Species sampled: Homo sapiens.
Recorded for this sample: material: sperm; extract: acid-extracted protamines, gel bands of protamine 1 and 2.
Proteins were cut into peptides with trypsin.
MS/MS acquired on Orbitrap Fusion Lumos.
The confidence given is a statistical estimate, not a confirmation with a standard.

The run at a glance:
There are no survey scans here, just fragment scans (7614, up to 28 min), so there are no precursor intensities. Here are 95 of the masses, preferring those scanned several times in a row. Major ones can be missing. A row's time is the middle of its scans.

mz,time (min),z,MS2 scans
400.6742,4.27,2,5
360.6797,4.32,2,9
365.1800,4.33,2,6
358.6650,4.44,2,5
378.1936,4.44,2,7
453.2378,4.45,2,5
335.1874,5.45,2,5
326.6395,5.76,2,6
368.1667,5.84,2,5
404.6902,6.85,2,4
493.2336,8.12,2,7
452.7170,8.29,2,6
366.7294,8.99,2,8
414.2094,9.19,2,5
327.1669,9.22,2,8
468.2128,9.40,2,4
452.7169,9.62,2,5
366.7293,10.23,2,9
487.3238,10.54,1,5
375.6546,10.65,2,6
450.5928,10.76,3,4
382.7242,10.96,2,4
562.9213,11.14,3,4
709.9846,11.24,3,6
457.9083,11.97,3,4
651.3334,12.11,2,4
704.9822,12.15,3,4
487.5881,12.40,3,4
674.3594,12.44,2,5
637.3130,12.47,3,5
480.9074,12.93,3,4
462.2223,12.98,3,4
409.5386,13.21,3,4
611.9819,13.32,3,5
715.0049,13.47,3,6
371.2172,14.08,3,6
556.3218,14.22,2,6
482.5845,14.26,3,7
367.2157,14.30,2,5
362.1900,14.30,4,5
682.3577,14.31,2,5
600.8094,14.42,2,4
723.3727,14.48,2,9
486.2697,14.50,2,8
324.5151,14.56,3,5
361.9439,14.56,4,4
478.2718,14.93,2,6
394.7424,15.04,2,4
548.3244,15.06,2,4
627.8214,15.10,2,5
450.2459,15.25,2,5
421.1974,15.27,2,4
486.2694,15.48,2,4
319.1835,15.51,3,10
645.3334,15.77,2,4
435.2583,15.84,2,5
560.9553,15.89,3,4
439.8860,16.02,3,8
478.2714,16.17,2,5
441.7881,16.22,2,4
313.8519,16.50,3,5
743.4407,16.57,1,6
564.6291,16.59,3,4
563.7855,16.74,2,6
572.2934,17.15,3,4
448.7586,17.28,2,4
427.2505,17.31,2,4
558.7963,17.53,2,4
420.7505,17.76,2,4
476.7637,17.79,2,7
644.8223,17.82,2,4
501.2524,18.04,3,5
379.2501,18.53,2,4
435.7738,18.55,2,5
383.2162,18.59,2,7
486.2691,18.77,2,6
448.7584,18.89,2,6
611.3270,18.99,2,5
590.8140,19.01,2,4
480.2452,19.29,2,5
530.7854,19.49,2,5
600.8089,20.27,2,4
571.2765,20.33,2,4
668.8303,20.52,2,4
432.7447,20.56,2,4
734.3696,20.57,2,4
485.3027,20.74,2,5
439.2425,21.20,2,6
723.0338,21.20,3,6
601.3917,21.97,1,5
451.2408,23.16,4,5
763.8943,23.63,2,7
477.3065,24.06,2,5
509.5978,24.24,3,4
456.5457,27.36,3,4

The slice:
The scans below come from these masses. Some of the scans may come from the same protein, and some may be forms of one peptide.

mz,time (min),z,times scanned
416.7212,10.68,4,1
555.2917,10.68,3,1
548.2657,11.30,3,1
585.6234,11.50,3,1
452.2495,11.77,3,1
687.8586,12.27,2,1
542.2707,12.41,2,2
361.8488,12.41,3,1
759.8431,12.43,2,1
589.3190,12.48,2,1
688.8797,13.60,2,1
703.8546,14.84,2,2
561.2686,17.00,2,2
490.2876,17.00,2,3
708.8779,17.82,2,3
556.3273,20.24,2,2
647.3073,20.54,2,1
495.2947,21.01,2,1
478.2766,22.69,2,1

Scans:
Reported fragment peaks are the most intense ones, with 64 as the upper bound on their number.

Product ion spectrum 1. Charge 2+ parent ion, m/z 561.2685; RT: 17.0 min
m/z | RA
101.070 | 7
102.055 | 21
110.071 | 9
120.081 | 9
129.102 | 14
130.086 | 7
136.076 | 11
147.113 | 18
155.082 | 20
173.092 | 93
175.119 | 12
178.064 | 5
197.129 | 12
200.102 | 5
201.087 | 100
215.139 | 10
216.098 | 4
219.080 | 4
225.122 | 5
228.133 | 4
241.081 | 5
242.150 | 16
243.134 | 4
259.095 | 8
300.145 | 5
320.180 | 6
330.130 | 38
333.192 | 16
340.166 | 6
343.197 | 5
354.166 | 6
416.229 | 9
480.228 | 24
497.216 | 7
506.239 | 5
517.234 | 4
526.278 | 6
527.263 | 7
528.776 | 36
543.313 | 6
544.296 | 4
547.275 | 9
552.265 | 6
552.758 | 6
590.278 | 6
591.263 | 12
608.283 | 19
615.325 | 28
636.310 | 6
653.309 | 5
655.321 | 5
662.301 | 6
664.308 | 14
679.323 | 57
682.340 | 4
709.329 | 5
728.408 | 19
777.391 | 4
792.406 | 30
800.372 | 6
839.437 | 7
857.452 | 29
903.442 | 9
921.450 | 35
Identified fragments:
147.113,y1 +K
333.192,y2 +W
480.228,y3 +M(+15.99)
608.283,y4 +Q
679.323,y5 +A
340.166,y5++
792.406,y6 +L
921.450,y7 +E
201.087,b2 +AE
330.130,b3 +E
129.102,y1-H2O
130.086,y1-NH3
416.229,y3-CH4SO
590.278,y4-H2O
591.263,y4-NH3
615.325,y5-CH4SO
662.301,y5-NH3
728.408,y6-CH4SO
857.452,y7-CH4SO
903.442,y7-H2O
517.234,y8-NH3++
173.092,a2
552.265,precursor-H2O++
552.758,precursor-NH3++
200.102,internal AQ
215.139,internal EL-CO
225.122,internal EL-H2O
241.081,internal EE-H2O
243.134,internal EL
259.095,internal EE
101.070,imm Q
102.055,imm E
Interpretation: AEELAQM(+15.99)WK, probability 0.99

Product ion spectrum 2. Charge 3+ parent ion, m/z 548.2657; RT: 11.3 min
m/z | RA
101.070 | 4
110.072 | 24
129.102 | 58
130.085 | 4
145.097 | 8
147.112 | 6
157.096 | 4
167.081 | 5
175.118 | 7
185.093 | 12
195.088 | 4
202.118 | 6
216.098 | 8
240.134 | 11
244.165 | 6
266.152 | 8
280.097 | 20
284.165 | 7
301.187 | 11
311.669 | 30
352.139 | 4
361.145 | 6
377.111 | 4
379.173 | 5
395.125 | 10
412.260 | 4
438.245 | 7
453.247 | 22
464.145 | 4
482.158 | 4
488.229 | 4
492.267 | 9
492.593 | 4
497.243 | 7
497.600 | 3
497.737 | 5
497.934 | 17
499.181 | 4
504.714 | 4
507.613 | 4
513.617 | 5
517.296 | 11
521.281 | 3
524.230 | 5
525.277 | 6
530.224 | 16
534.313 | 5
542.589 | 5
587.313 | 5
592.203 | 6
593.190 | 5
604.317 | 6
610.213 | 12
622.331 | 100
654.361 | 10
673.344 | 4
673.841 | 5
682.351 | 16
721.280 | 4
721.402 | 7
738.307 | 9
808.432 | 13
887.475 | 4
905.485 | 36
Identified fragments:
147.112,y1 +K
244.165,y2 +P
301.187,y3 +G
438.245,y4 +H
525.277,y5 +S
622.331,y6 +P
311.669,y6++
721.402,y7 +V
808.432,y8 +S
905.485,y9 +P
453.247,y9++
517.296,y10++ +K
682.351,y13++ +DSQ
497.934,y14+++ +K
280.097,b2 +C(+47.98)K
395.125,b3 +D
482.158,b4 +S
610.213,b5 +Q
738.307,b6 +K
129.102,y1-H2O
130.085,y1-NH3
284.165,y3-NH3
604.317,y6-H2O
887.475,y9-H2O
673.344,y13-H2O++
673.841,y13-NH3++
377.111,b3-H2O
464.145,b4-H2O
592.203,b5-H2O
593.190,b5-NH3
721.280,b6-NH3
361.145,b6-NH3++
542.589,precursor-NH3+++
157.096,internal PS-CO
167.081,internal PS-H2O
185.093,internal PS
195.088,internal HG
216.098,internal SQ
379.173,internal PSHG
101.070,imm Q
110.072,imm H
Interpretation: C(+47.98)KDSQKPSVPSHGPK, probability 0.90

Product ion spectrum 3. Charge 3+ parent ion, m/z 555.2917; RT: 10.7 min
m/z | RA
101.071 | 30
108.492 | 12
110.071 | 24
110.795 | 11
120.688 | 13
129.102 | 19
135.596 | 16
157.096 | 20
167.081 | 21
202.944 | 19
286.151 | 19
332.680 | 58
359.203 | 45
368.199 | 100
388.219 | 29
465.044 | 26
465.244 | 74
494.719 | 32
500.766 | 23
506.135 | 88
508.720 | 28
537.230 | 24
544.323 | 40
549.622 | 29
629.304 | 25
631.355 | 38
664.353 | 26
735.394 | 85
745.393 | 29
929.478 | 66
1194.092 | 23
Identified fragments:
359.203,y3 +PSR
544.323,y5 +GK
631.355,y6 +S
745.393,y7 +N
929.478,y9 +PS
465.244,y9++
500.766,y10++ +A
629.304,y12++ +QE
664.353,b5
332.680,b5++
735.394,b6 +A
368.199,b6++
549.622,precursor-NH3+++
101.071,imm Q
110.071,imm H
Interpretation: RLHQEAPSNSGKPSR, probability 0.99

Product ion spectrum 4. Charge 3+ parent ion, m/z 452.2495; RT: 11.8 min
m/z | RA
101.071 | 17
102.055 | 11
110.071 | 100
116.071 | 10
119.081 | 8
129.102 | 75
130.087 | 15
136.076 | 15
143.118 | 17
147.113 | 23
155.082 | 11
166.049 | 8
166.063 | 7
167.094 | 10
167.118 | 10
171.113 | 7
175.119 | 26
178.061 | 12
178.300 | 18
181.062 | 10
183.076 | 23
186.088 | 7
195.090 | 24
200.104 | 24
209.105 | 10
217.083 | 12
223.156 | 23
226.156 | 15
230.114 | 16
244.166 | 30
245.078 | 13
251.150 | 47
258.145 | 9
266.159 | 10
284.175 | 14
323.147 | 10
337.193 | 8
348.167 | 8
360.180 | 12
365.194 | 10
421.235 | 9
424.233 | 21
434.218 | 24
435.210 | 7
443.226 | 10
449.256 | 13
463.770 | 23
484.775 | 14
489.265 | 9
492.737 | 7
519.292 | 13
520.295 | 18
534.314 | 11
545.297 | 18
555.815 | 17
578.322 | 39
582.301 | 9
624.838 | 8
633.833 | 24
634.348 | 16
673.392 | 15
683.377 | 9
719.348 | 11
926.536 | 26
Identified fragments:
147.113,y1 +K
244.166,y2 +P
545.297,y5 +AET
673.392,y6 +K
337.193,y6++
926.536,y9 +GPV
463.770,y9++
578.322,y11++ +TQ
200.104,b2 +AQ
129.102,y1-H2O
130.087,y1-NH3
226.156,y2-H2O
519.292,y10-NH3++
633.833,y12-NH3++
183.076,b2-NH3
101.071,imm Q
102.055,imm E
Interpretation: AQTQGPVKAETPK, probability 0.99

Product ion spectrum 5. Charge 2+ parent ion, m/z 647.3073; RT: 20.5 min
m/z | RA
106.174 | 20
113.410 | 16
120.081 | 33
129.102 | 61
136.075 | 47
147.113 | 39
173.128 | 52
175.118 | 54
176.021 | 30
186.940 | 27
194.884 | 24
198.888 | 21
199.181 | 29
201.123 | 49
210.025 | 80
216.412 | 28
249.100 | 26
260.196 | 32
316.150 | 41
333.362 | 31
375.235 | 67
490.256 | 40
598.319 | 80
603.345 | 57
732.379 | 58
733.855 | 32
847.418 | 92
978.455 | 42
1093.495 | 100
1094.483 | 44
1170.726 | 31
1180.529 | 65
Identified fragments:
175.118,y1 +R
375.235,y3 +LS
490.256,y4 +D
603.345,y5 +L
847.418,y7 +DE
978.455,y8 +M
201.123,b2 +LS
316.150,b3 +D
173.128,a2
Interpretation: LSDMDELDLSR, probability 0.90

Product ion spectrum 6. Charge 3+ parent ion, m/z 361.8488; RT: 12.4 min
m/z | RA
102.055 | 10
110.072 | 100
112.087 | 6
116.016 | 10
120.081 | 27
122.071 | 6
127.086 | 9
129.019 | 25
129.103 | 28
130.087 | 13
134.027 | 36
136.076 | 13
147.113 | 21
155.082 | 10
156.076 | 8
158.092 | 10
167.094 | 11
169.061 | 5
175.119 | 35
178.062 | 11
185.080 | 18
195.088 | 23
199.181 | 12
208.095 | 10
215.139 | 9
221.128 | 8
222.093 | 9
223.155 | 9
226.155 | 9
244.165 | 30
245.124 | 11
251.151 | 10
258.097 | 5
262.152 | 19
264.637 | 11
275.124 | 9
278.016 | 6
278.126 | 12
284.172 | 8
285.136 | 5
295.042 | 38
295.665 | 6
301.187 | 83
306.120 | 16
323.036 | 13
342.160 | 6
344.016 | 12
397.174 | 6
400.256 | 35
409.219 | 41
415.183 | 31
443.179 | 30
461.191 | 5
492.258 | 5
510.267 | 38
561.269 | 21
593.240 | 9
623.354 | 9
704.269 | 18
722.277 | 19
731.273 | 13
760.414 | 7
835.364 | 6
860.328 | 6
Identified fragments:
175.119,y1 +R
262.152,y2 +S
409.219,y3 +F
510.267,y4 +T
623.354,y5 +I
760.414,y6 +H
461.191,b4
158.092,y1-NH3
245.124,y2-NH3
492.258,y4-H2O
169.061,b2-H2O
306.120,b3-H2O
443.179,b4-H2O
222.093,b4-H2O++
102.055,a1
110.072,imm H
112.087,imm R-NH3
120.081,imm F
Interpretation: EGHHITFSR, probability 0.99

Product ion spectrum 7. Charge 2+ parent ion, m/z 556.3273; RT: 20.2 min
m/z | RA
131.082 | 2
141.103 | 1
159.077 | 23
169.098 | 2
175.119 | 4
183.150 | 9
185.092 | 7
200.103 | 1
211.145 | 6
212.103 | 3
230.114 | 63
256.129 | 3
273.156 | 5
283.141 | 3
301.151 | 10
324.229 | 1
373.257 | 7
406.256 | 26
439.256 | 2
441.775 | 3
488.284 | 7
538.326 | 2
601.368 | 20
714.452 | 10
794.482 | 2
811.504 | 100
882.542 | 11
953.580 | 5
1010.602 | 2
Identified fragments:
175.119,y1 +R
373.257,y3 +VV
488.284,y4 +D
601.368,y5 +I
714.452,y6 +I
811.504,y7 +P
406.256,y7++
882.542,y8 +A
441.775,y8++
953.580,y9 +A
1010.602,y10 +G
159.077,b2 +TG
230.114,b3 +A
301.151,b4 +A
794.482,y7-NH3
212.103,b3-H2O
283.141,b4-H2O
131.082,a2
273.156,a4
141.103,internal AP-CO
169.098,internal AP
183.150,internal PI-CO
200.103,internal GAA
211.145,internal PI
324.229,internal PII
439.256,internal PIID
538.326,internal PIIDV
Interpretation: TGAAPIIDVVR, probability 0.99

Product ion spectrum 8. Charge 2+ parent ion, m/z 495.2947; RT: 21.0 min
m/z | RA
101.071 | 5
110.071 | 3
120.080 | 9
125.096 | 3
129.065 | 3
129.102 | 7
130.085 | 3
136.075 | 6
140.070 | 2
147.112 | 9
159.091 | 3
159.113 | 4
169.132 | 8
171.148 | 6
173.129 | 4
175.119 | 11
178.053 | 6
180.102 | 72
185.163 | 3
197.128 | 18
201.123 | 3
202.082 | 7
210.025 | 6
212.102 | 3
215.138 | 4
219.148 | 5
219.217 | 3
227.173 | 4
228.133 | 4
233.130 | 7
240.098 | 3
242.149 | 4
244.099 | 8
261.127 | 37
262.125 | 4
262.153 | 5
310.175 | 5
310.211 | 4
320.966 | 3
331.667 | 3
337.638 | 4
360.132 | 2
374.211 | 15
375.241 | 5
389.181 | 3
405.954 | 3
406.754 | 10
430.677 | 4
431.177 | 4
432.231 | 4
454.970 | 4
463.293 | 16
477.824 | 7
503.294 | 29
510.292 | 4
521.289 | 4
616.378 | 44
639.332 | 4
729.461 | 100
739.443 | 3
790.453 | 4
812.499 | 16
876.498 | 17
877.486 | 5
Identified fragments:
175.119,y1 +R
262.153,y2 +S
503.294,y4 +QL
616.378,y5 +L
729.461,y6 +L
876.498,y7 +M(+15.99)
261.127,b2 +IM(+15.99)
374.211,b3 +L
812.499,y7-CH4SO
197.128,b2-CH4SO
310.211,b3-CH4SO
233.130,a2
463.293,precursor-CH4SO++
173.129,internal LS-CO
201.123,internal LS
242.149,internal LQ
101.071,imm Q
Interpretation: IM(+15.99)LLQLSR, probability 0.99

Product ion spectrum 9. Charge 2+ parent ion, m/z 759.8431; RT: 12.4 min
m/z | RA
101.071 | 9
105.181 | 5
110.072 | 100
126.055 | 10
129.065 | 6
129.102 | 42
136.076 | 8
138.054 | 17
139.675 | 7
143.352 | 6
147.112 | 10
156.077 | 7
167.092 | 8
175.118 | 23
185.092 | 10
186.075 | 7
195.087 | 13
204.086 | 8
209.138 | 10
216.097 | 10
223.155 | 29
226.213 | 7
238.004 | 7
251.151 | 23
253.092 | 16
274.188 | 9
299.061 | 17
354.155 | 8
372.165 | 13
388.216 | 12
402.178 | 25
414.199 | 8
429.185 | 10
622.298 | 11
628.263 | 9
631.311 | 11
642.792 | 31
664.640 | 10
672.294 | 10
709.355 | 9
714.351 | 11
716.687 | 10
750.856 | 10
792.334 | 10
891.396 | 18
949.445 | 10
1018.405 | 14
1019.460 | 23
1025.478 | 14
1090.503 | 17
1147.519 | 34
Identified fragments:
175.118,y1 +R
792.334,y7
891.396,y8 +V
1019.460,y9 +Q
1090.503,y10 +A
1147.519,y11 +G
642.792,y12++ +H
372.165,b3 +AYH
429.185,b4 +G
354.155,b3-H2O
709.355,b7-H2O
101.071,imm Q
110.072,imm H
136.076,imm Y
Interpretation: AYHGAQVC(+57.02)SGTN(+0.98)PR, probability 0.45; AYHGAQ(+0.98)VC(+57.02)SGTNPR, probability 0.05; something else, probability 0.50
The fragments leave the site open.

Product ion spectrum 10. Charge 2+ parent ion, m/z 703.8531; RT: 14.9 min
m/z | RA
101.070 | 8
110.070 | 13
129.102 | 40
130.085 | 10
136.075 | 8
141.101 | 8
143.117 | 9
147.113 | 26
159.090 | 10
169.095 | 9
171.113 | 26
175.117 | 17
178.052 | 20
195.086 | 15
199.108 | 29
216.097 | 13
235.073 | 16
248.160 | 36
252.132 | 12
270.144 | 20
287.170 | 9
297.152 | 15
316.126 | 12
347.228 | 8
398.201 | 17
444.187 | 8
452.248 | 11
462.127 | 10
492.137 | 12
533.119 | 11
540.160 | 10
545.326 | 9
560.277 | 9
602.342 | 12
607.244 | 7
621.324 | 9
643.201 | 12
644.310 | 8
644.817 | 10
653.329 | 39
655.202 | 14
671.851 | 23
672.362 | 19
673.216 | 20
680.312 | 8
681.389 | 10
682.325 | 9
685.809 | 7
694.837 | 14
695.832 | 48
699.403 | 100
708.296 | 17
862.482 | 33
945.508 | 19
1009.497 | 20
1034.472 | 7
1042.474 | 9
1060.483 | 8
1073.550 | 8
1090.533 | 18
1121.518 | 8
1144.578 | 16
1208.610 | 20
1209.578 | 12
Identified fragments:
147.113,y1 +K
248.160,y2 +T
347.228,y3 +V
545.326,y5 +PT
602.342,y6 +G
699.403,y7 +P
862.482,y8 +Y
1009.497,y9 +M(+15.99)
1208.610,y11 +AQ
653.329,y12++ +P
199.108,b2 +TP
270.144,b3 +A
398.201,b4 +Q
708.296,b6 +M(+15.99)Y
1060.483,b10
129.102,y1-H2O
130.085,y1-NH3
681.389,y7-H2O
945.508,y9-CH4SO
560.277,y10-H2O++
644.817,y12-NH3++
252.132,b3-H2O
1042.474,b10-H2O
171.113,a2
671.851,precursor-CH4SO++
694.837,precursor-H2O++
141.101,internal PA-CO
169.095,internal PA
452.248,internal PGPTV
101.070,imm Q
136.075,imm Y
Interpretation: TPAQM(+15.99)YPGPTVTK, probability 0.99

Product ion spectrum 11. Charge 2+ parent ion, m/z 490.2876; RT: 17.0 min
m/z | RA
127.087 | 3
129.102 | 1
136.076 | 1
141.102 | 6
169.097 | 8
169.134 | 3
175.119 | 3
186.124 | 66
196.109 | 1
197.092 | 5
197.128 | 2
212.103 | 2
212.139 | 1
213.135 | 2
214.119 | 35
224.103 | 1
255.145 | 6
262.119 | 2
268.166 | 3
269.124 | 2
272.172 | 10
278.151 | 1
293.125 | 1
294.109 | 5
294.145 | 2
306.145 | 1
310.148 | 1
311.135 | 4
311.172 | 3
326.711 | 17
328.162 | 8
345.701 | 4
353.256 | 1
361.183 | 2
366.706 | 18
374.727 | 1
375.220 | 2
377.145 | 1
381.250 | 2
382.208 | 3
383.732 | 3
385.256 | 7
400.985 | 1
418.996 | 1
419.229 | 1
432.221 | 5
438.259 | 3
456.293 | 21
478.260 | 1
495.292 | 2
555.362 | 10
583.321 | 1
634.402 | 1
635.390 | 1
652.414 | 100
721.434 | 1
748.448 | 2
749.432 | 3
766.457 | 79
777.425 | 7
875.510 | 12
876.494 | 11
Identified fragments:
175.119,y1 +R
272.172,y2 +P
385.256,y3 +L
456.293,y4 +A
555.362,y5 +V
652.414,y6 +P
326.711,y6++
766.457,y7 +N
383.732,y7++
214.119,b2 +NV
328.162,b3 +N
255.145,y2-NH3
635.390,y6-NH3
749.432,y7-NH3
375.220,y7-NH3++
196.109,b2-H2O
197.092,b2-NH3
310.148,b3-H2O
311.135,b3-NH3
186.124,a2
169.134,internal PV-CO
197.128,internal PV
212.103,internal NP
268.166,internal PVA
311.172,internal VNP
381.250,internal PVAL
382.208,internal NPVA
Interpretation: NVNPVALPR, probability 0.99

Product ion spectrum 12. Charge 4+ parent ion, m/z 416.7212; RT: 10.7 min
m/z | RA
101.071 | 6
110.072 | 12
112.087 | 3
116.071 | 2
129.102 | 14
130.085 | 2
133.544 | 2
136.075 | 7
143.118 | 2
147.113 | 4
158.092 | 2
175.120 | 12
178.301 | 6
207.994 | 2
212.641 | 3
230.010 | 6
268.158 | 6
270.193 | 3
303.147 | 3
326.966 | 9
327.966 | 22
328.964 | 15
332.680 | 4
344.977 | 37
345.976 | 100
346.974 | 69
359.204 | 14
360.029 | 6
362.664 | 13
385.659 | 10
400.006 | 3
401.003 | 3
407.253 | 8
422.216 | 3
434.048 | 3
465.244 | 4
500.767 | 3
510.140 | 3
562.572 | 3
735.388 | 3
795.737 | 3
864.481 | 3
Same neutral mass as scan 3, at another charge and at about the same time. Recurring here: scan 3's b5++, b6, y3, y9++ and y10++.
Identified fragments:
175.120,y1 +R
359.204,y3 +PS
465.244,y9++
500.767,y10++ +A
270.193,b2 +RL
407.253,b3 +H
268.158,b4++ +Q
332.680,b5++ +E
735.388,b6 +A
158.092,y1-NH3
101.071,imm Q
110.072,imm H
112.087,imm R-NH3
Interpretation: RLHQEAPSNSGKPSR, probability 0.99

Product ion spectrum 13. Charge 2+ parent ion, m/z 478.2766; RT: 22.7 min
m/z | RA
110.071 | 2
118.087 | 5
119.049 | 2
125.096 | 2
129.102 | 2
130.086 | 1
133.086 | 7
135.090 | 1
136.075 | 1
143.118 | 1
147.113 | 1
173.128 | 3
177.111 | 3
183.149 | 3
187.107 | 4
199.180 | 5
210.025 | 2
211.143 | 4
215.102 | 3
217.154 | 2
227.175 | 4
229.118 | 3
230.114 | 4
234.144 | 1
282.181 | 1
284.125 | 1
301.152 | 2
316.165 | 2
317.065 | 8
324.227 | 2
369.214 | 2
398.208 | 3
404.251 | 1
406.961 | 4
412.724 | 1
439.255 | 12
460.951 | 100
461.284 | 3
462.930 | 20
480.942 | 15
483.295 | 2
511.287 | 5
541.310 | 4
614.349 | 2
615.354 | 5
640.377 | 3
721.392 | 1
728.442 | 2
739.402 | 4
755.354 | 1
Relative to scan 7, the neutral mass is about 156.10 Da lighter. Recurring here: scan 7's b3 and b4. Moved by the same mass: that scan's y3 to 217.154 (y2 here).
Identified fragments:
118.087,y1 +V
217.154,y2 +V
230.114,b3 +TGA
301.152,b4 +A
398.208,b5 +P
511.287,b6 +I
739.402,b8 +ID
721.392,b8-H2O
483.295,a6
Interpretation: TGAAPIIDVV, probability 0.90

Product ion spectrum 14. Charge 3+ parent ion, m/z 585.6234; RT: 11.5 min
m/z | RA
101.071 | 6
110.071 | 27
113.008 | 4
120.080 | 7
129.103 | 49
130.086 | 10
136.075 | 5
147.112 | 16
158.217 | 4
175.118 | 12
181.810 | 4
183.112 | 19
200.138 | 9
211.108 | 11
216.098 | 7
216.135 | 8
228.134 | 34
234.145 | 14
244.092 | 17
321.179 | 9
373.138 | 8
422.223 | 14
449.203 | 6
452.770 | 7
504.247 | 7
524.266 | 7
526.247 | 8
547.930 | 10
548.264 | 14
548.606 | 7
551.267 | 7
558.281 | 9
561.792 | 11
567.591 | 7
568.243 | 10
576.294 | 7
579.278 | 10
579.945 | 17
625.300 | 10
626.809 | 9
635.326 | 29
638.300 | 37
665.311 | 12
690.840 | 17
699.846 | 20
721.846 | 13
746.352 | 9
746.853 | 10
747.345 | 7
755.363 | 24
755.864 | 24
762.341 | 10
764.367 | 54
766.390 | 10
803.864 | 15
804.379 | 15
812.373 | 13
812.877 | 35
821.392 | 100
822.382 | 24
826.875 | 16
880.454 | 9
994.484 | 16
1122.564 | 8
Identified fragments:
147.112,y1 +K
234.145,y2 +S
321.179,y3 +S
422.223,y4 +T
551.267,y5 +E
638.300,y6 +S
766.390,y7 +K
994.484,y9 +NN
1122.564,y10 +K
561.792,y10++
635.326,y11++ +F
699.846,y12++ +E
764.367,y13++ +E
821.392,y14++ +N
547.930,y14+++
228.134,b2 +IN
129.103,y1-H2O
130.086,y1-NH3
216.135,y2-H2O
626.809,y11-NH3++
690.840,y12-H2O++
755.363,y13-H2O++
755.864,y13-NH3++
812.373,y14-H2O++
812.877,y14-NH3++
211.108,b2-NH3
200.138,a2
579.945,precursor-NH3+++
216.098,internal NE-CO
244.092,internal NE
373.138,internal NEE
120.080,imm F
548.264,y14+++ isotope
Interpretation: INEEFKNNKSETSSK, probability 0.99

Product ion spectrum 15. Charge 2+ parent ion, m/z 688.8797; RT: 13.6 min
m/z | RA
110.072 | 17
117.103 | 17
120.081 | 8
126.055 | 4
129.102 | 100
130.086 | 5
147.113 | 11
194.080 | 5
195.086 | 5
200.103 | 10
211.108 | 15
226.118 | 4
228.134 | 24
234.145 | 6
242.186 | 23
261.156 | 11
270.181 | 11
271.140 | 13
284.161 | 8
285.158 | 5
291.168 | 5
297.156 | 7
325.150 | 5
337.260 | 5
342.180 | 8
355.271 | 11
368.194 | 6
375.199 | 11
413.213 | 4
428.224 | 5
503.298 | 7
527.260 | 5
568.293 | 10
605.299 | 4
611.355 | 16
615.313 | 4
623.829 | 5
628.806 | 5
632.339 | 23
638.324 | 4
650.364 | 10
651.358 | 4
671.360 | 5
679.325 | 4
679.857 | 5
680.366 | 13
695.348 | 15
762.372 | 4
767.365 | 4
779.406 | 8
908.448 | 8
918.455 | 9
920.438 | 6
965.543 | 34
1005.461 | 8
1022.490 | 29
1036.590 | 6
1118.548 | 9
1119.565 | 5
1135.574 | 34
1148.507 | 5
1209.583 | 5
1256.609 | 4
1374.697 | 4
Identified fragments:
147.113,y1 +K
261.156,y2 +N
375.199,y3 +N
503.298,y4 +K
650.364,y5 +F
779.406,y6 +E
908.448,y7 +E
1022.490,y8 +N
1135.574,y9 +I
568.293,y9++
632.339,y10++ +K
242.186,b2 +IK
355.271,b3 +I
129.102,y1-H2O
130.086,y1-NH3
762.372,y6-NH3
1005.461,y8-NH3
1118.548,y9-NH3
623.829,y10-NH3++
337.260,b3-H2O
291.168,b5-NH3++
680.366,precursor-NH3++
120.081,imm F
Interpretation: IKINEEFKNNK, probability 0.99
Probably mixed in: AQAAAPASVPAQAPK/2 at m/z 689.38, with b2 200.103, b3 271.140, b4 342.180, b5 413.213, y6 611.355, y10 965.543

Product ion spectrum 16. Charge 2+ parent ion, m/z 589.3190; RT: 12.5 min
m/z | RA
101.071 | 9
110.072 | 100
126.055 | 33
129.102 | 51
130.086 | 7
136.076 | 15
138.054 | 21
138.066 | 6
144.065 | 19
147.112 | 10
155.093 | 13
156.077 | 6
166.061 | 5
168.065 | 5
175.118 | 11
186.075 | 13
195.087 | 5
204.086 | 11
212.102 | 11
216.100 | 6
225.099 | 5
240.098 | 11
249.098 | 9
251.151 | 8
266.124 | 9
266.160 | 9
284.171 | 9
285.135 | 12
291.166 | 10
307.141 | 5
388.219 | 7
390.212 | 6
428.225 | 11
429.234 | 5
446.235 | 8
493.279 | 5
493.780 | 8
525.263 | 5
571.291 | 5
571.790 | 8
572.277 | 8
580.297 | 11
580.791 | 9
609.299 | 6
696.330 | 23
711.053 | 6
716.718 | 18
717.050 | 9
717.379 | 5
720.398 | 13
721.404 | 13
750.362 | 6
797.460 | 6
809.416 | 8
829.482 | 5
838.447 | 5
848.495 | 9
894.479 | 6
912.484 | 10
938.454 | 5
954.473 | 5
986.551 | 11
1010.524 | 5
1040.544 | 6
Identified fragments: no assignments
Interpretation: none found

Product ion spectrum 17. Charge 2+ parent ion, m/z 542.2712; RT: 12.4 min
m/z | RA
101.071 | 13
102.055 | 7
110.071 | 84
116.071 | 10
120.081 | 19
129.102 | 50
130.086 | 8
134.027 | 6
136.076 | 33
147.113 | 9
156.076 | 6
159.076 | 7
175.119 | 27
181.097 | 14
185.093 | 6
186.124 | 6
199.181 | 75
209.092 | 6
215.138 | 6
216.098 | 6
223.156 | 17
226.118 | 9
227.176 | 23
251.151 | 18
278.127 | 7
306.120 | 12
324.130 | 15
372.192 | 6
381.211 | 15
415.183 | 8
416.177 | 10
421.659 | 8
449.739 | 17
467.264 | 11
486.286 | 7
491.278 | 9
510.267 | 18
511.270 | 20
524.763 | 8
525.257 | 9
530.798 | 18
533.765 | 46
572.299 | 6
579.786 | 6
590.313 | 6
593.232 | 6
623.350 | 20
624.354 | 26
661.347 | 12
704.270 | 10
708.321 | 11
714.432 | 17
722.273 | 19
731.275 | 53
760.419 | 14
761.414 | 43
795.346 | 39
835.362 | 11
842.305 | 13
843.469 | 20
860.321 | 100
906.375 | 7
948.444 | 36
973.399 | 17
Same neutral mass as scan 6, at another charge and at about the same time. Recurring here: that scan's y1, y4, y5 and y6.
Identified fragments:
175.119,y1 +R
510.267,y4 +TFS
623.350,y5 +I
760.419,y6 +H
324.130,b3 +EGH
372.192,y6-NH3++
306.120,b3-H2O
102.055,a1
159.076,a2
110.071,imm H
120.081,imm F
Interpretation: EGHHITFSR, probability 0.60; something else, probability 0.40

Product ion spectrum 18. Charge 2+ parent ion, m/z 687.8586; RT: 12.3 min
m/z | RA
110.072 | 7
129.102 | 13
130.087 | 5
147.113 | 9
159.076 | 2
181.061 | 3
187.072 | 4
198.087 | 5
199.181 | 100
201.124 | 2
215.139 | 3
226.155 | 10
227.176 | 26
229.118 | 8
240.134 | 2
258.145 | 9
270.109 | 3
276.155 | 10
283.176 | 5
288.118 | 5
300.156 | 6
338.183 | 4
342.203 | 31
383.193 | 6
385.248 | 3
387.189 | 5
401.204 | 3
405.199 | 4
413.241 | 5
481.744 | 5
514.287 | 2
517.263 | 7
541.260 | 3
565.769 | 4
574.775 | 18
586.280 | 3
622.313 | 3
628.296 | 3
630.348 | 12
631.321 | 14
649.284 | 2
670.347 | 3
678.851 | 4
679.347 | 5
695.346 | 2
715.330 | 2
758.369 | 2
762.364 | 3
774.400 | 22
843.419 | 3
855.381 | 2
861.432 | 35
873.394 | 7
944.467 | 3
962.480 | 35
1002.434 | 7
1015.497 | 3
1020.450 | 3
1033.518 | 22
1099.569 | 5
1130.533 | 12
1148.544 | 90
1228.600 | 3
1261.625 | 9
Identified fragments: no assignments
Interpretation: not identified

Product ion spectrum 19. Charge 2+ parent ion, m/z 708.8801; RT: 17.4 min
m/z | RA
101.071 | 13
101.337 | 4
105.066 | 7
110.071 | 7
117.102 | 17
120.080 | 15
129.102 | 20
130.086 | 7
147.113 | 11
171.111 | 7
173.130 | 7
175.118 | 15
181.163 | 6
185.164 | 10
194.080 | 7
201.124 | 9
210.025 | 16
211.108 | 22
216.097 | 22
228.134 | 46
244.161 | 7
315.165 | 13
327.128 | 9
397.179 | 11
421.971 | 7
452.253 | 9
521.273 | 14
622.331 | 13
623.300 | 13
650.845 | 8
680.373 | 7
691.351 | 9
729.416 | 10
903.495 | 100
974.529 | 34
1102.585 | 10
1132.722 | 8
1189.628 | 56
Identified fragments:
147.113,y1 +K
521.273,y4 +C(+57.02)LT
622.331,y5 +T
903.495,y8 +PLA
452.253,y8++
974.529,y9 +A
1102.585,y10 +Q
1189.628,y11 +S
228.134,b2 +VQ
315.165,b3 +S
129.102,y1-H2O
130.086,y1-NH3
211.108,b2-NH3
216.097,internal QS
101.071,imm Q
Interpretation: VQSQAPLATC(+57.02)LTK, probability 0.99

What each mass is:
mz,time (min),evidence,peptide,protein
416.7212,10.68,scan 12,RLHQEAPSNSGKPSR,SPEM3
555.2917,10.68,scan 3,RLHQEAPSNSGKPSR,SPEM3
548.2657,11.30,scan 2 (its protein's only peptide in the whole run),C(+47.98)KDSQKPSVPSHGPK,CIMIP3 (rests on one peptide)
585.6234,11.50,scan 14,INEEFKNNKSETSSK,LYRM7
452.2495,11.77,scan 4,AQTQGPVKAETPK,IQCN
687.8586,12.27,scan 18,unknown,-
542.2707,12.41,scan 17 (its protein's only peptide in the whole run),EGHHITFSR (uncertain),"DEFB112, if the peptide is right (rests on one peptide)"
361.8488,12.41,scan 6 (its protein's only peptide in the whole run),EGHHITFSR,DEFB112 (rests on one peptide)
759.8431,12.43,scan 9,AYHGAQVC(+57.02)SGTN(+0.98)PR (only a guess),"SPEM3, if the peptide is right"
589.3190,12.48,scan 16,unknown,-
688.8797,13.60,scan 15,IKINEEFKNNK,LYRM7
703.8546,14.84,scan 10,TPAQM(+15.99)YPGPTVTK,IQCN
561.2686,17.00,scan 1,AEELAQM(+15.99)WK,ROPN1 (or a close relative)
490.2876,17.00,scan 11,NVNPVALPR,CTSG
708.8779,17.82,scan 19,VQSQAPLATC(+57.02)LTK,IQCN
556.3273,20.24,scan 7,TGAAPIIDVVR,RPL27A
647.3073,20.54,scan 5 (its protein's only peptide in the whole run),LSDMDELDLSR,LRRC18 (rests on one peptide)
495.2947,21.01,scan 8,IM(+15.99)LLQLSR,CTSG
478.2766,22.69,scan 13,TGAAPIIDVV,RPL27A

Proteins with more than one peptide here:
- Scans 4, 10 and 19: 3 peptides of IQ domain-containing protein N (IQCN, Q9H0B3). These scans cover residues 312-324, 377-389 and 729-741 of its 1180 residues.
- Scans 7 and 13: 2 peptides of Large ribosomal subunit protein uL15 (RPL27A, P46776). These scans cover residues 95-105 of its 148 residues.
- Scans 8 and 11: 2 peptides of Cathepsin G (CTSG, P08311). These scans cover residues 109-116 and 123-131 of its 255 residues.
- Scans 14 and 15: 2 peptides of Complex III assembly factor LYRM7 (LYRM7, Q5U5X0). These scans cover residues 34-50 of its 104 residues.